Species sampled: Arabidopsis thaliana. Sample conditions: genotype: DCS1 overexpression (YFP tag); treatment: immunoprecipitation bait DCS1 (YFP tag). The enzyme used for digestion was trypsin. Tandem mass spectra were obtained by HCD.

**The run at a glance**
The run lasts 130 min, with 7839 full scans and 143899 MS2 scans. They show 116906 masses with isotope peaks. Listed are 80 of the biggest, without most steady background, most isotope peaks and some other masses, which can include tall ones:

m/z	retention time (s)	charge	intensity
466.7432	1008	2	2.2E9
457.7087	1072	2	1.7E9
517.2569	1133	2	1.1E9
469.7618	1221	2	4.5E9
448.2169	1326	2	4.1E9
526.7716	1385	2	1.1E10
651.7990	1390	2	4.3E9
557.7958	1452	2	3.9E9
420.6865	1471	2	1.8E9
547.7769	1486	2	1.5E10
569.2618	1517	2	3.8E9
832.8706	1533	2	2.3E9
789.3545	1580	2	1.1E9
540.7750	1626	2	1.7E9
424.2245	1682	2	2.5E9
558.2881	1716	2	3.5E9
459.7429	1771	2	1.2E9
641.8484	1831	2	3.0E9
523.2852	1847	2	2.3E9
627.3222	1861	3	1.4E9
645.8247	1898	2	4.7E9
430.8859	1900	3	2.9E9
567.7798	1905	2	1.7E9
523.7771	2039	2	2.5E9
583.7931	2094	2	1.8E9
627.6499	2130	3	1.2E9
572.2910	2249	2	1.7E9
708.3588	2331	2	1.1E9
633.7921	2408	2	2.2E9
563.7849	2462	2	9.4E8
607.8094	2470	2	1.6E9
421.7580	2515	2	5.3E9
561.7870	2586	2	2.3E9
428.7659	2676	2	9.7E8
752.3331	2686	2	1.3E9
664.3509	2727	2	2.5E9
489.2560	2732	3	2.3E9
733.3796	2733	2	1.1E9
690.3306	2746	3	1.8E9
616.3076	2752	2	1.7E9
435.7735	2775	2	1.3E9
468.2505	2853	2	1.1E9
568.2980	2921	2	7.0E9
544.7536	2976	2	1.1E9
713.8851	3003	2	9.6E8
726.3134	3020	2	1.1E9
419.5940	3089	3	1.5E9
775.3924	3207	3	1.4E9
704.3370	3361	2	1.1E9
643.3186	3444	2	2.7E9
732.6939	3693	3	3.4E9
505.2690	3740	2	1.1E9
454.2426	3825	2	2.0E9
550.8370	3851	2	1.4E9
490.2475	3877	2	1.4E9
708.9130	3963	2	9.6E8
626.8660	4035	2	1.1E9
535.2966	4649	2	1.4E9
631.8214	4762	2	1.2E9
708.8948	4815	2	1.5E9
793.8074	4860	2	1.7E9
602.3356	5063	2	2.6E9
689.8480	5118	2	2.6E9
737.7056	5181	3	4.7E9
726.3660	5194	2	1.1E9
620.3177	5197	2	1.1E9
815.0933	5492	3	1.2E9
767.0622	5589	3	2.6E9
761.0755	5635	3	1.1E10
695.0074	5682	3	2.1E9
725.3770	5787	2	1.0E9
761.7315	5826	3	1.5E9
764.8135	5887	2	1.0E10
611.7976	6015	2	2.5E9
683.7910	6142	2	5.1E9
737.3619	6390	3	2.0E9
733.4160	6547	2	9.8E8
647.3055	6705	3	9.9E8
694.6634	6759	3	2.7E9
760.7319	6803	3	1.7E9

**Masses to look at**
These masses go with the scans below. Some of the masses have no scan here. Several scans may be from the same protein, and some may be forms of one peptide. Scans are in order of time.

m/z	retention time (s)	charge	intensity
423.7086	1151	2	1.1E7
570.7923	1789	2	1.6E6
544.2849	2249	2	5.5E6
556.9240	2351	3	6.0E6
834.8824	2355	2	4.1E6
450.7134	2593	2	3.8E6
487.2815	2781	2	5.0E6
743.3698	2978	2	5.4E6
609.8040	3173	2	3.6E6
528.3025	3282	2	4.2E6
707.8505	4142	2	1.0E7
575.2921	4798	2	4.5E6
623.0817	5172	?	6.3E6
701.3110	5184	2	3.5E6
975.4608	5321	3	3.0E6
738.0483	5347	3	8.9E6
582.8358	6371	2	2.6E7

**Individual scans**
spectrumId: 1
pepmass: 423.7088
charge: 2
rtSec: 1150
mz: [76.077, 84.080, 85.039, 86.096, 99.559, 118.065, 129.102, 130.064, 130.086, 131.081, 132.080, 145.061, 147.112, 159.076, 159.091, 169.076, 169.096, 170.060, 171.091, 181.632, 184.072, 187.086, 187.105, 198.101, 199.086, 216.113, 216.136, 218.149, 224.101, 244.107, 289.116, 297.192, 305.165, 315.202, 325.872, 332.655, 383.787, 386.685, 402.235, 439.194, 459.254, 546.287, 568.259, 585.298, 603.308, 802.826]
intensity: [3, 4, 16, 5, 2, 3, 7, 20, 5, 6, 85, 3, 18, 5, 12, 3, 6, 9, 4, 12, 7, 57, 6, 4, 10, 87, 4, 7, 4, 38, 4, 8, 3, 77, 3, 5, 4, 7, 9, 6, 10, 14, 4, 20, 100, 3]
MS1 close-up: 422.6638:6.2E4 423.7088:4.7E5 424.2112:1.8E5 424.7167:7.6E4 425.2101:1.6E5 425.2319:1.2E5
Annotation: 147.112 = y(1)+ | 218.149 = y(2)+ | 315.202 = y(3)+ | 402.235 = y(4)+ | 459.254 = y(5)+ | 546.287 = y(6)+ | 603.308 = y(7)+ | 244.107 = b(2)+ | 129.102 = y(1)-H2O+ | 130.086 = y(1)-NH3+ | 297.192 = y(3)-H2O+ | 585.298 = y(7)-H2O+ | 386.685 = y(8)-NH3++ | 216.113 = a(2)+ | 145.061 = internal GS | 169.096 = internal PA | 289.116 = internal GSGS | 84.080 = Imm-K-NH3 | 159.091 = Imm-W
Rank 1: GWGSGSPAK
Chance of being right: 99%

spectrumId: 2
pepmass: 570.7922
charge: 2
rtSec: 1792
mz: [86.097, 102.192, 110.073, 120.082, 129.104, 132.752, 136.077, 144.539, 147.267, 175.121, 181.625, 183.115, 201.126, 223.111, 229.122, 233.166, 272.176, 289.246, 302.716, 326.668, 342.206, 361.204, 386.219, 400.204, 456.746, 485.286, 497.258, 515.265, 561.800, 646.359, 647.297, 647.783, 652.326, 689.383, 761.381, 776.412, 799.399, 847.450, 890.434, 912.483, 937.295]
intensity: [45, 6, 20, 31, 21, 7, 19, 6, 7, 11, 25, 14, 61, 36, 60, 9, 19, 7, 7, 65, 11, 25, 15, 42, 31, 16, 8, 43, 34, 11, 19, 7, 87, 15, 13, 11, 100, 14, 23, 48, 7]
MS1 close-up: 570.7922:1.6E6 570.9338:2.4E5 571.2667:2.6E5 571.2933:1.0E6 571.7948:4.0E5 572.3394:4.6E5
Annotation: 175.121 = y(1)+ | 272.176 = y(2)+ | 386.219 = y(3)+ | 515.265 = y(4)+ | 652.326 = y(5)+ | 326.668 = y(5)++ | 799.399 = y(6)+ | 400.204 = y(6)++ | 912.483 = y(7)+ | 456.746 = y(7)++ | 229.122 = b(2)+ | 342.206 = b(3)+ | 497.258 = y(4)-H2O+ | 201.126 = a(2)+ | 561.800 = parent-H2O++ | 86.097 = Imm-L/I | 110.073 = Imm-H | 120.082 = Imm-F
Rank 1: EVIFHENPR
Chance of being right: 99%

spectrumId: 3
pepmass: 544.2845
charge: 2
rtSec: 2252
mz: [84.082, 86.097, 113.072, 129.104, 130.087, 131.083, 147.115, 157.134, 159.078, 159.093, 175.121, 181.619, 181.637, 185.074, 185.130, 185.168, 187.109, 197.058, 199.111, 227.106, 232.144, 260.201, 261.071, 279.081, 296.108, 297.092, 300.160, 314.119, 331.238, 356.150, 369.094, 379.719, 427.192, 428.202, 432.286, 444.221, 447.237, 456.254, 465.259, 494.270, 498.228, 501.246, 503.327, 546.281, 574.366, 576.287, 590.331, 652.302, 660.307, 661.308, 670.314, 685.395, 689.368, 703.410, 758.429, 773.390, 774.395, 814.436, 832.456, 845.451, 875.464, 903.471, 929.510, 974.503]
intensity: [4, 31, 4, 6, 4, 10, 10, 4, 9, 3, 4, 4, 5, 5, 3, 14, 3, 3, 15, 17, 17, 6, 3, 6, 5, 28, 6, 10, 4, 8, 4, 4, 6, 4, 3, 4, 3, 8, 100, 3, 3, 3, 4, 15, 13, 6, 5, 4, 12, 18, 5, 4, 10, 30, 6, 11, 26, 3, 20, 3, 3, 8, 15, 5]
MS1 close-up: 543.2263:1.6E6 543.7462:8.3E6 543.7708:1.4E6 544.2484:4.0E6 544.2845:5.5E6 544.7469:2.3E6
Annotation: 147.115 = y(1)+ | 260.201 = y(2)+ | 331.238 = y(3)+ | 432.286 = y(4)+ | 503.327 = y(5)+ | 574.366 = y(6)+ | 703.410 = y(7)+ | 832.456 = y(8)+ | 929.510 = y(9)+ | 465.259 = y(9)++ | 159.078 = b(2)+ | 129.104 = y(1)-H2O+ | 130.087 = y(1)-NH3+ | 685.395 = y(7)-H2O+ | 814.436 = y(8)-H2O+ | 456.254 = y(9)-H2O++ | 131.083 = a(2)+ | 157.134 = internal AL-CO | 185.130 = internal AL | 199.111 = internal PE-CO | 227.106 = internal PE | 356.150 = internal PEE | 427.192 = internal PEEA | 498.228 = internal PEEAA | 84.082 = Imm-K-NH3 | 86.097 = Imm-L/I
Rank 1: ASPEEAATALK
Chance of being right: 99%

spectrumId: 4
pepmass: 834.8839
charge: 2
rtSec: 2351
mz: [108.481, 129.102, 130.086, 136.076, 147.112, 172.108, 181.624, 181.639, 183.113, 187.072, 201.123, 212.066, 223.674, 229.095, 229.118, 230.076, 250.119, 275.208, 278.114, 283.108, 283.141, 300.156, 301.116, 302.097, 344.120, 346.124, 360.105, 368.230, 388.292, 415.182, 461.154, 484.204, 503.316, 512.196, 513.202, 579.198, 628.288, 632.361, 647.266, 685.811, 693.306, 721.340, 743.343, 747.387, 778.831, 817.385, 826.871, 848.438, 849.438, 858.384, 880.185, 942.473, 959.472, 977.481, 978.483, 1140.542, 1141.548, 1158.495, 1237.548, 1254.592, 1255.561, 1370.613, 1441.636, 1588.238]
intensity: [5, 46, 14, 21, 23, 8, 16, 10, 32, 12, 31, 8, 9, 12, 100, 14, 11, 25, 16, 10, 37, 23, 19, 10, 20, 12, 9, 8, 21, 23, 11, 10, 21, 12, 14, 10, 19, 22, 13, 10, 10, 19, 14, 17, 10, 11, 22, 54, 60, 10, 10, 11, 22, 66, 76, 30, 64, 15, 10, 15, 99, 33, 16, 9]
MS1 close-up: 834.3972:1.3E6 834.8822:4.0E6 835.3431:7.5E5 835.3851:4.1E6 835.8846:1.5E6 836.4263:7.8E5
Annotation: 147.112 = y(1)+ | 275.208 = y(2)+ | 388.292 = y(3)+ | 503.316 = y(4)+ | 632.361 = y(5)+ | 747.387 = y(6)+ | 848.438 = y(7)+ | 977.481 = y(8)+ | 1140.542 = y(9)+ | 1254.592 = y(10)+ | 229.118 = b(2)+ | 300.156 = b(3)+ | 415.182 = b(4)+ | 129.102 = y(1)-H2O+ | 130.086 = y(1)-NH3+ | 959.472 = y(8)-H2O+ | 1237.548 = y(10)-NH3+ | 512.196 = b(5)-NH3+ | 201.123 = a(2)+ | 301.116 = internal ADN | 302.097 = internal DAD | 346.124 = internal ETD | 360.105 = internal DED | 461.154 = internal TDED | 136.076 = Imm-Y | 978.483 = y(8)+ M+1
Rank 1: LDADNYETDEDLKK
Chance of being right: 99%

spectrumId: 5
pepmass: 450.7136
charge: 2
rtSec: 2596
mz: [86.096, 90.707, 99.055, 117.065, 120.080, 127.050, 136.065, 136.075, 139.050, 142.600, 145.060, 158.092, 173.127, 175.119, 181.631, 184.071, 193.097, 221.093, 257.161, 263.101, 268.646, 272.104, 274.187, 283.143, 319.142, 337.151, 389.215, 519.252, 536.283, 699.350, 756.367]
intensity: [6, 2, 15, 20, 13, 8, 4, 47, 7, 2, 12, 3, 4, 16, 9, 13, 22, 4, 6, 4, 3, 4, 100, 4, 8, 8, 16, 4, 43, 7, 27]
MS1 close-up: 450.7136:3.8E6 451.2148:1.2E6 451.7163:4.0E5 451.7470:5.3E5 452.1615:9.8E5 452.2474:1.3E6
Annotation: 175.119 = y(1)+ | 274.187 = y(2)+ | 389.215 = y(3)+ | 536.283 = y(4)+ | 268.646 = y(4)++ | 699.350 = y(5)+ | 756.367 = y(6)+ | 145.060 = b(2)+ | 158.092 = y(1)-NH3+ | 257.161 = y(2)-NH3+ | 519.252 = y(4)-NH3+ | 127.050 = b(2)-H2O+ | 184.071 = b(3)-H2O+ | 117.065 = a(2)+ | 193.097 = internal GY-CO | 221.093 = internal GY | 263.101 = internal FD | 120.080 = Imm-F | 136.075 = Imm-Y
Rank 1: GSGYFDVR
Chance of being right: 99%

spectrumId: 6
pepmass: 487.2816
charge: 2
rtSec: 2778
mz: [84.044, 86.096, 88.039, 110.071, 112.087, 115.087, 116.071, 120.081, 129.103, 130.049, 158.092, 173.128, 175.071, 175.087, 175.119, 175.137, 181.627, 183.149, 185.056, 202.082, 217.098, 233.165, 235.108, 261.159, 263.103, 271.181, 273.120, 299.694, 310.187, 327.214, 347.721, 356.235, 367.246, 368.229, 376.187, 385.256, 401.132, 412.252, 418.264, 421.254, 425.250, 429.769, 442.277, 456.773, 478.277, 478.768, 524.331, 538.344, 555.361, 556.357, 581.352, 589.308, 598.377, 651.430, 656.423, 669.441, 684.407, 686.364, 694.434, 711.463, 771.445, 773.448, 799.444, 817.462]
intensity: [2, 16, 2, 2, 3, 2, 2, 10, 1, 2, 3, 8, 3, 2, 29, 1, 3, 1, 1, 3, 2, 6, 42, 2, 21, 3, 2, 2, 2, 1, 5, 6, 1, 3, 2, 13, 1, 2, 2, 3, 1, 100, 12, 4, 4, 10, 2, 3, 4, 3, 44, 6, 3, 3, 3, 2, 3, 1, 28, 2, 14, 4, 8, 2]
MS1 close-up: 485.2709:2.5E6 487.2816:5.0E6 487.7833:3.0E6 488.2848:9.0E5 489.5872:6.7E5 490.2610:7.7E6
Annotation: 175.119 = y(1)+ | 385.256 = y(3)+ | 271.181 = y(4)++ | 598.377 = y(5)+ | 299.694 = y(5)++ | 711.463 = y(6)+ | 356.235 = y(6)++ | 429.769 = y(7)++ | 263.103 = b(2)+ | 376.187 = b(3)+ | 589.308 = b(5)+ | 686.364 = b(6)+ | 799.444 = b(7)+ | 158.092 = y(1)-NH3+ | 367.246 = y(3)-H2O+ | 368.229 = y(3)-NH3+ | 524.331 = y(4)-NH3+ | 581.352 = y(5)-NH3+ | 694.434 = y(6)-NH3+ | 347.721 = y(6)-NH3++ | 421.254 = y(7)-NH3++ | 88.039 = a(1)+ | 235.108 = a(2)+ | 478.277 = parent-H2O++ | 478.768 = parent-NH3++ | 233.165 = internal FL-CO | 261.159 = internal FL | 327.214 = internal LGR | 86.096 = Imm-L/I | 112.087 = Imm-R-NH3 | 120.081 = Imm-F
Rank 1: DFLGRPIR
Chance of being right: 95%

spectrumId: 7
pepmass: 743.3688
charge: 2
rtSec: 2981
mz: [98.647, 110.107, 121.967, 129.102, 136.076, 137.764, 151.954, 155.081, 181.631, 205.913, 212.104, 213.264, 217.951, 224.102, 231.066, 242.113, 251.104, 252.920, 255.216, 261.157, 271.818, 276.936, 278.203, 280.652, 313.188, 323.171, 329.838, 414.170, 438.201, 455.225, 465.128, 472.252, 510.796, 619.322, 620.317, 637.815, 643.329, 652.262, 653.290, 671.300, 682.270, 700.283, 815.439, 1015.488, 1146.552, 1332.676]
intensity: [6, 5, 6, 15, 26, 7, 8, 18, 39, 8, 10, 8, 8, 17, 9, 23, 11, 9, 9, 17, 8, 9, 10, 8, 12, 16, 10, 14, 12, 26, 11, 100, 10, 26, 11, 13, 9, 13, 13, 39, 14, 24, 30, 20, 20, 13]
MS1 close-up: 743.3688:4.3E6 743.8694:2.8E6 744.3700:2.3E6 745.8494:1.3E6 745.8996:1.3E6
Annotation: 261.157 = y(2)+ | 472.252 = y(4)+ | 619.322 = y(5)+ | 815.439 = y(7)+ | 155.081 = b(2)+ | 242.113 = b(3)+ | 455.225 = b(5)+ | 671.300 = b(7)+ | 129.102 = y(1)-H2O+ | 224.102 = b(3)-H2O+ | 323.171 = b(4)-H2O+ | 438.201 = b(5)-NH3+ | 653.290 = b(7)-H2O+ | 212.104 = internal PN
Rank 1: PGSVNTDPVFPNNK
Chance of being right: 99%

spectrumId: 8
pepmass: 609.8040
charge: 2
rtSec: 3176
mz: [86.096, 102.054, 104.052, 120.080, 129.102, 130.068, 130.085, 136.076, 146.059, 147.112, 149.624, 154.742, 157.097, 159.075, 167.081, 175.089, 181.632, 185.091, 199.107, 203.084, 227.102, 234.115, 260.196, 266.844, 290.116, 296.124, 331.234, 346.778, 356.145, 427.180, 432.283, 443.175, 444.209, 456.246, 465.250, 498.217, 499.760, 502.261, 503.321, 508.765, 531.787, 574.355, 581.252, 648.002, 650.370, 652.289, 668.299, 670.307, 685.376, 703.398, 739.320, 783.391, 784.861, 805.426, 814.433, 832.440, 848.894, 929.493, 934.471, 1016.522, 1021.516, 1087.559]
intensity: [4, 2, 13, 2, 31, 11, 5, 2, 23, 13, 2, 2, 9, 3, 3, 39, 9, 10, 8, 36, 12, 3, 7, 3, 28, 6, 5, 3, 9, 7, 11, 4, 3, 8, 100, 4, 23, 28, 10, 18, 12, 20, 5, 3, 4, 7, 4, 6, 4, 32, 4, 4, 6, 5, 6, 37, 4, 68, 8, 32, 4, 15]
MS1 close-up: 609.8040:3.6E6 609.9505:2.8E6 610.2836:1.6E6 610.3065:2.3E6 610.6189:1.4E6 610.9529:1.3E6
Relative to scan 3, the neutral mass is about 131.04 Da heavier. Shared peaks include scan 3's y(3)+, y(4)+, y(5)+, y(6)+, y(7)+, y(8)+, y(9)+ and y(9)++. Shifted by that mass: that scan's b(2)+ to 290.116 (b(3)+ here).
Annotation: 147.112 = y(1)+ | 260.196 = y(2)+ | 331.234 = y(3)+ | 432.283 = y(4)+ | 503.321 = y(5)+ | 574.355 = y(6)+ | 703.398 = y(7)+ | 832.440 = y(8)+ | 929.493 = y(9)+ | 465.250 = y(9)++ | 1016.522 = y(10)+ | 508.765 = y(10)++ | 1087.559 = y(11)+ | 203.084 = b(2)+ | 290.116 = b(3)+ | 129.102 = y(1)-H2O+ | 130.085 = y(1)-NH3+ | 814.433 = y(8)-H2O+ | 456.246 = y(9)-H2O++ | 499.760 = y(10)-H2O++ | 175.089 = a(2)+ | 157.097 = internal SP-CO | 159.075 = internal AS | 167.081 = internal SP-H2O | 185.091 = internal SP | 199.107 = internal PE-CO | 227.102 = internal PE | 356.145 = internal PEE | 427.180 = internal PEEA | 443.175 = internal SPEE | 498.217 = internal PEEAA | 86.096 = Imm-L/I | 102.054 = Imm-E | 104.052 = Imm-M
Rank 1: MASPEEAATALK
Chance of being right: 99%

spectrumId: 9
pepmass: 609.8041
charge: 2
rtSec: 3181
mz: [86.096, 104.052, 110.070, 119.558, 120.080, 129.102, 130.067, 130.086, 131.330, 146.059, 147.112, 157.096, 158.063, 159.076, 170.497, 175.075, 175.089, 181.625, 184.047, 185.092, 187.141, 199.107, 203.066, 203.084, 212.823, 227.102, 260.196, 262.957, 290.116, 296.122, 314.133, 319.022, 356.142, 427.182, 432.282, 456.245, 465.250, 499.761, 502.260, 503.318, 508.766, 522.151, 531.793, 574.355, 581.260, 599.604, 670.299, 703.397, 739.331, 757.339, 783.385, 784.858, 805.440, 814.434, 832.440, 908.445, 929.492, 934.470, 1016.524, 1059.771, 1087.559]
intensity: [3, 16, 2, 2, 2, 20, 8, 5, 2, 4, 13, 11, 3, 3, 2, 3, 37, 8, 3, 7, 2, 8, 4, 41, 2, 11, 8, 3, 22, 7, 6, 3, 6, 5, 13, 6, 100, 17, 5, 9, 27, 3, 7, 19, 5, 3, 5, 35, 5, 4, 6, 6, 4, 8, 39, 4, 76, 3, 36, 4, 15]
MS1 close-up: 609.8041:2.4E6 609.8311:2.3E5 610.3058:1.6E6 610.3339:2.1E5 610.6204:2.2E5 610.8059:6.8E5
Same precursor as scan 8 and at about the same time. Recurring here: that scan's y(6)+, y(7)+, y(8)+, y(9)+, y(9)++, y(10)+, y(10)++ and y(11)+.
Annotation: 147.112 = y(1)+ | 260.196 = y(2)+ | 432.282 = y(4)+ | 503.318 = y(5)+ | 574.355 = y(6)+ | 703.397 = y(7)+ | 832.440 = y(8)+ | 929.492 = y(9)+ | 465.250 = y(9)++ | 1016.524 = y(10)+ | 508.766 = y(10)++ | 1087.559 = y(11)+ | 203.084 = b(2)+ | 290.116 = b(3)+ | 129.102 = y(1)-H2O+ | 130.086 = y(1)-NH3+ | 814.434 = y(8)-H2O+ | 456.245 = y(9)-H2O++ | 499.761 = y(10)-H2O++ | 175.089 = a(2)+ | 157.096 = internal SP-CO | 159.076 = internal AS | 185.092 = internal SP | 199.107 = internal PE-CO | 227.102 = internal PE | 296.122 = internal SPE-H2O | 314.133 = internal SPE | 356.142 = internal PEE | 427.182 = internal PEEA | 86.096 = Imm-L/I | 104.052 = Imm-M
Rank 1: MASPEEAATALK
Chance of being right: 99%

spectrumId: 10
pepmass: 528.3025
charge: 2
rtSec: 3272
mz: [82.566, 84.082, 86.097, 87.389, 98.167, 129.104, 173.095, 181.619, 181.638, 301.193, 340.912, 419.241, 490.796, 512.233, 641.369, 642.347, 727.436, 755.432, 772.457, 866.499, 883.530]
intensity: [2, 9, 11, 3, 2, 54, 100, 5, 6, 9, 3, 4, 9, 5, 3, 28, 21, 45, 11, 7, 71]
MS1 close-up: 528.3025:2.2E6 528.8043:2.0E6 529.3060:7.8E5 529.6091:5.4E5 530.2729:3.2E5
Annotation: 173.095 = y(2)+ | 301.193 = y(3)+ | 642.347 = b(5)+ | 755.432 = b(6)+ | 883.530 = b(7)+ | 490.796 = b(8)++ | 512.233 = b(4)-NH3+ | 866.499 = b(7)-NH3+ | 727.436 = a(6)+ | 84.082 = Imm-K-NH3 | 86.097 = Imm-L/I
Rank 1: RWADIIKPG
Chance of being right: 95%

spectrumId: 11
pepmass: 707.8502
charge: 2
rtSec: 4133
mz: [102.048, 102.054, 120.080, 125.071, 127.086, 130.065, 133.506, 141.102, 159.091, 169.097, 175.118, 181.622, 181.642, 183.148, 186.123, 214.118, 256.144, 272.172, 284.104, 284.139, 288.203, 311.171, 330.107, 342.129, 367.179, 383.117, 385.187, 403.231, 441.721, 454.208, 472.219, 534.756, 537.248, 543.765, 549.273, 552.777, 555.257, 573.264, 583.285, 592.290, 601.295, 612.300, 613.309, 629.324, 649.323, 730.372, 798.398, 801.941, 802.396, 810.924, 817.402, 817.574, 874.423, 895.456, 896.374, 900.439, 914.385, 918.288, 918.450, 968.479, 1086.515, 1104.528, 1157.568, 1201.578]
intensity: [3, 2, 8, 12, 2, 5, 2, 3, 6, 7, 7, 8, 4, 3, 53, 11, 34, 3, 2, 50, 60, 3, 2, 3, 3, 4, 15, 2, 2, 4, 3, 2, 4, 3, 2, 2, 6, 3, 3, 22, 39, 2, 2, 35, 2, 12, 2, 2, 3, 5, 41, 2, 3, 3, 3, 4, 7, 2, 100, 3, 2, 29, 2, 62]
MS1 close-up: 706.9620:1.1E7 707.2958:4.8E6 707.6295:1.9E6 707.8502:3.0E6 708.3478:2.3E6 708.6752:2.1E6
Annotation: 175.118 = y(1)+ | 288.203 = y(2)+ | 403.231 = y(3)+ | 629.324 = y(5)+ | 730.372 = y(6)+ | 817.402 = y(7)+ | 918.450 = y(8)+ | 1104.528 = y(9)+ | 1201.578 = y(10)+ | 601.295 = y(10)++ | 214.118 = b(2)+ | 311.171 = b(3)+ | 612.300 = y(5)-NH3+ | 900.439 = y(8)-H2O+ | 1086.515 = y(9)-H2O+ | 543.765 = y(9)-H2O++ | 592.290 = y(10)-H2O++ | 186.123 = a(2)+ | 256.144 = internal PW-CO | 284.139 = internal PW | 342.129 = internal PED | 367.179 = internal PWT-H2O | 385.187 = internal PWT | 472.219 = internal PWTS | 573.264 = internal PWTST | 102.054 = Imm-E | 159.091 = Imm-W
Rank 1: NVPWTSTPEDIR
Chance of being right: 99%

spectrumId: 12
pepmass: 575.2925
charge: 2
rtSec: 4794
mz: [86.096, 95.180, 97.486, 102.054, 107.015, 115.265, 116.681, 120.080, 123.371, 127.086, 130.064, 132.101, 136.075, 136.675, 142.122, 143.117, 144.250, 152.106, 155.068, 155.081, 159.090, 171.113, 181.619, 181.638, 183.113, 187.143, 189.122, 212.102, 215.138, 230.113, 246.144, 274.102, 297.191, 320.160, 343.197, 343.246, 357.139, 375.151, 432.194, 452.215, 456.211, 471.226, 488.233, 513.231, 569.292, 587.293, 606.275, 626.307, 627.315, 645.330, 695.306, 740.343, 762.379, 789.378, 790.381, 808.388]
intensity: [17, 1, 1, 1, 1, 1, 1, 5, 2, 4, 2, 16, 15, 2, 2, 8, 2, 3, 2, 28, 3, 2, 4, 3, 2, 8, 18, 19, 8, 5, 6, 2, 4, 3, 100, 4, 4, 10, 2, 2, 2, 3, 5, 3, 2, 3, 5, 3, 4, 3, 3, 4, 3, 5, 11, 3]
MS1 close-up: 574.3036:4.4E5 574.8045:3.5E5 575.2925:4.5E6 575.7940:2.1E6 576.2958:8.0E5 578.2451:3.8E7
Annotation: 132.101 = y(1)+ | 189.122 = y(2)+ | 246.144 = y(3)+ | 343.197 = y(4)+ | 215.138 = b(2)+ | 488.233 = b(5)+ | 171.113 = y(2)-H2O+ | 569.292 = b(6)-H2O+ | 626.307 = b(7)-H2O+ | 789.378 = b(8)-H2O+ | 187.143 = a(2)+ | 127.086 = internal PG-CO | 155.081 = internal PG | 212.102 = internal PGG | 274.102 = internal GTD | 320.160 = internal VGY | 375.151 = internal TGTD | 86.096 = Imm-L/I | 136.075 = Imm-Y
Rank 1: LTGTDVGYPGGL
Chance of being right: 99%

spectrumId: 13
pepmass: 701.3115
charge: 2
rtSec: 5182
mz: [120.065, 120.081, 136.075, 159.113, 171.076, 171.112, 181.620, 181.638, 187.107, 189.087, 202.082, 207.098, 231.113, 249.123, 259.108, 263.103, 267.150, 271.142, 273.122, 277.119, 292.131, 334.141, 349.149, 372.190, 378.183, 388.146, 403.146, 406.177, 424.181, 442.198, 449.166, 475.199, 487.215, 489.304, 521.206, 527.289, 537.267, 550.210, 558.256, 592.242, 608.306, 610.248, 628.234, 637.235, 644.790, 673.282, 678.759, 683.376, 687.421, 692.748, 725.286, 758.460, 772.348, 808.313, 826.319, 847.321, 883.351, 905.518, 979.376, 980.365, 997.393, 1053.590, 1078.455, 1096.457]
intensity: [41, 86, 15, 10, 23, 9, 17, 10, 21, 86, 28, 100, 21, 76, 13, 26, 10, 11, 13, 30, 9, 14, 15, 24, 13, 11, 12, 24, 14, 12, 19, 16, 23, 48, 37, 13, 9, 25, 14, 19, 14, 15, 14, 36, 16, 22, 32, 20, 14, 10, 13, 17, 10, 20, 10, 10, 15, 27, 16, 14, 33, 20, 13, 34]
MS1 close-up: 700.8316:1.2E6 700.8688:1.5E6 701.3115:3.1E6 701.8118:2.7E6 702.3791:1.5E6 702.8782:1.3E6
Annotation: 120.065 = y(1)+ | 207.098 = y(2)+ | 277.119 = b(2)+ | 424.181 = b(3)+ | 610.248 = b(5)+ | 725.286 = b(6)+ | 826.319 = b(7)+ | 883.351 = b(8)+ | 997.393 = b(9)+ | 1096.457 = b(10)+ | 189.087 = y(2)-H2O+ | 259.108 = b(2)-H2O+ | 406.177 = b(3)-H2O+ | 521.206 = b(4)-H2O+ | 592.242 = b(5)-H2O+ | 808.313 = b(7)-H2O+ | 979.376 = b(9)-H2O+ | 980.365 = b(9)-NH3+ | 1078.455 = b(10)-H2O+ | 249.123 = a(2)+ | 159.113 = internal VS-CO | 187.107 = internal VS | 263.103 = internal FD | 271.142 = internal GNV | 334.141 = internal FDA | 372.190 = internal TGNV | 388.146 = internal DTGN | 403.146 = internal DADT | 449.166 = internal FDAD | 120.081 = Imm-F
Rank 1: EFFDADTGNVVST
Chance of being right: 99%

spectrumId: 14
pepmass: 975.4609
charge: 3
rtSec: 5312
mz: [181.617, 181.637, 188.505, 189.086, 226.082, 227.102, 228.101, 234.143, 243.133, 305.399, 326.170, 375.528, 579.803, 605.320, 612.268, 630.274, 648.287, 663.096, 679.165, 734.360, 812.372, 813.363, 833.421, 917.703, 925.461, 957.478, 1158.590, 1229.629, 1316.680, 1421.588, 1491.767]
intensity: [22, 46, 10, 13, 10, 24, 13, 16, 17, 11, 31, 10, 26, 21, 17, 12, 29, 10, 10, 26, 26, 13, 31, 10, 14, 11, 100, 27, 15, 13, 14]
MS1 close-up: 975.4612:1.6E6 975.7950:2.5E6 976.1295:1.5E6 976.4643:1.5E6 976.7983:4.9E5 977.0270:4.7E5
Annotation: 234.143 = y(2)+ | 605.320 = y(5)+ | 734.360 = y(6)+ | 833.421 = y(7)+ | 1158.590 = y(10)+ | 579.803 = y(10)++ | 1229.629 = y(11)+ | 1316.680 = y(12)+ | 189.086 = b(2)+ | 648.287 = b(6)+ | 957.478 = b(9)+ | 630.274 = b(6)-H2O+ | 227.102 = internal EP | 243.133 = internal LE | 326.170 = internal EPV
Rank 1: STTTQEPVLESSSSSSSAPEVVEEEISK
Chance of being right: 90%

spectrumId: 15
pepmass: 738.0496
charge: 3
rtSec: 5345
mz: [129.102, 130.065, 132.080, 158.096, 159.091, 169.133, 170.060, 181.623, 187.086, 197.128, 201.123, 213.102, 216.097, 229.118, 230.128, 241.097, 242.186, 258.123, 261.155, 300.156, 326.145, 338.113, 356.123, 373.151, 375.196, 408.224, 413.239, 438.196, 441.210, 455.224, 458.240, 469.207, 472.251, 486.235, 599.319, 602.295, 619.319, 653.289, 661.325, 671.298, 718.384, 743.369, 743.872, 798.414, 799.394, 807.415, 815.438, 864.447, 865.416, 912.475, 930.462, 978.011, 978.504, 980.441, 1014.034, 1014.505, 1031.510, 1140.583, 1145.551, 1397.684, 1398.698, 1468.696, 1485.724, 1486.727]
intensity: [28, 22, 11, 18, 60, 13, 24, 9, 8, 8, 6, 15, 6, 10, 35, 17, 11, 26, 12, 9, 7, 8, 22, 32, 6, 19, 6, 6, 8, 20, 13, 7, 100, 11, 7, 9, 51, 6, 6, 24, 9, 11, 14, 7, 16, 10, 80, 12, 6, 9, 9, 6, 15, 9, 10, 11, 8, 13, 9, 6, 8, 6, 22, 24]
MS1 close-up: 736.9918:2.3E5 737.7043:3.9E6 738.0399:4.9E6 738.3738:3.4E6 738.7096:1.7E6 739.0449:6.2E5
Compared with scan 7, this peptide measures about 726.40 Da heavier. The peaks in common include that scan's y(2)+, y(4)+, y(5)+ and y(7)+.
Annotation: 261.155 = y(2)+ | 375.196 = y(3)+ | 472.251 = y(4)+ | 619.319 = y(5)+ | 718.384 = y(6)+ | 815.438 = y(7)+ | 408.224 = y(7)++ | 930.462 = y(8)+ | 1031.510 = y(9)+ | 1145.551 = y(10)+ | 1485.724 = y(14)+ | 743.369 = y(14)++ | 807.415 = y(15)++ | 978.011 = y(18)++ | 258.123 = b(2)+ | 373.151 = b(3)+ | 486.235 = b(4)+ | 599.319 = b(5)+ | 129.102 = y(1)-H2O+ | 455.224 = y(4)-NH3+ | 602.295 = y(5)-NH3+ | 798.414 = y(7)-NH3+ | 1468.696 = y(14)-NH3+ | 230.128 = a(2)+ | 458.240 = a(4)+ | 169.133 = internal PV-CO | 197.128 = internal PV | 201.123 = internal DI-CO | 216.097 = internal NT | 229.118 = internal DI | 242.186 = internal IK | 300.156 = internal ADI | 326.145 = internal PNN | 413.239 = internal ADII | 159.091 = Imm-W | 743.872 = y(14)++ M+1 | 978.504 = y(18)++ M+1 | 1486.727 = y(14)+ M+1
Rank 1: WADIIKPGSVNTDPVFPNNK
Chance of being right: 99%

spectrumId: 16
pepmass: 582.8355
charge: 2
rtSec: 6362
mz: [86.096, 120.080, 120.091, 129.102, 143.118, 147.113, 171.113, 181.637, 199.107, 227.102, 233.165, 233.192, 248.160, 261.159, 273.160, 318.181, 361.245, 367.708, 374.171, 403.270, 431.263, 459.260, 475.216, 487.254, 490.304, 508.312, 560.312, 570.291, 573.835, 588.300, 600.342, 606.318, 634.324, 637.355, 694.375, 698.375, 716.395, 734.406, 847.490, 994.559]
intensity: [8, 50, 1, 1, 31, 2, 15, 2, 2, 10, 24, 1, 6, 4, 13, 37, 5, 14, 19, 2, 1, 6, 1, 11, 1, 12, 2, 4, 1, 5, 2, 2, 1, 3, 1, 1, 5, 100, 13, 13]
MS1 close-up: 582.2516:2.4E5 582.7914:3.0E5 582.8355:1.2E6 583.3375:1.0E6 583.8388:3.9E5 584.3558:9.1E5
Annotation: 147.113 = y(1)+ | 248.160 = y(2)+ | 361.245 = y(3)+ | 508.312 = y(4)+ | 637.355 = y(5)+ | 734.406 = y(6)+ | 367.708 = y(6)++ | 847.490 = y(7)+ | 994.559 = y(8)+ | 171.113 = b(2)+ | 318.181 = b(3)+ | 431.263 = b(4)+ | 129.102 = y(1)-H2O+ | 490.304 = y(4)-H2O+ | 716.395 = y(6)-H2O+ | 143.118 = a(2)+ | 403.270 = a(4)+ | 573.835 = parent-H2O++ | 199.107 = internal PE-CO | 227.102 = internal PE | 233.165 = internal IF-CO | 261.159 = internal IF | 374.171 = internal PEF | 487.254 = internal FIPE | 588.300 = internal PEFLT | 86.096 = Imm-L/I | 120.080 = Imm-F
Rank 1: GIFIPEFLTK
Chance of being right: 99%

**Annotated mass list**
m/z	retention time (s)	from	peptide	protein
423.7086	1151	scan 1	GWGSGSPAK	LHCA2
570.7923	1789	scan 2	EVIFHENPR	hypothetical protein (A0A654FMW9)
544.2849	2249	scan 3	ASPEEAATALK	hypothetical protein (A0A654FMW9)
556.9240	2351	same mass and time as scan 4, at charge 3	LDADNYETDEDLKK	ARD3 (or a close relative)
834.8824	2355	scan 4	LDADNYETDEDLKK	ARD3 (or a close relative)
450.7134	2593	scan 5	GSGYFDVR	ARD3 (or a close relative)
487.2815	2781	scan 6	DFLGRPIR	hypothetical protein (A0A654FMW9)
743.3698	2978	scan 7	PGSVNTDPVFPNNK	LHCA2
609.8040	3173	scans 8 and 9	MASPEEAATALK	hypothetical protein (A0A654FMW9)
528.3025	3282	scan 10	RWADIIKPG	LHCA2 (or a close relative)
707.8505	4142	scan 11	NVPWTSTPEDIR	hypothetical protein (A0A654FMW9)
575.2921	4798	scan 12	LTGTDVGYPGGL	LHCA2
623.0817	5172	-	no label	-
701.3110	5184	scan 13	EFFDADTGNVVST	hypothetical protein (A0A654FMW9)
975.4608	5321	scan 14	STTTQEPVLESSSSSSSAPEVVEEEISK	hypothetical protein (A0A654FMW9)
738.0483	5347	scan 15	WADIIKPGSVNTDPVFPNNK	LHCA2
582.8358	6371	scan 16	GIFIPEFLTK	LHCA2

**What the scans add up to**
- Scans 1, 7, 10, 12, 15 and 16: 6 peptides of Photosystem I chlorophyll a/b-binding protein 2, chloroplastic (LHCA2, Q9SYW8). These scans cover residues 107-116, 155-187 and 193-201 of its 257 residues. 1 of the peptides could also come from a close relative.
- Scans 2, 3, 6, 8, 9, 11, 13 and 14: 7 peptides of hypothetical protein (AN1_LOCUS17500, A0A654FMW9). These scans cover residues 66-93, 100-111, 141-152, 207-228 and 255-262 of its 304 residues.
- Scans 4 and 5: 2 peptides of Acireductone dioxygenase 3 (ARD3, Q8W108). These scans cover residues 52-65 and 112-119 of its 199 residues. Each could also come from a close relative.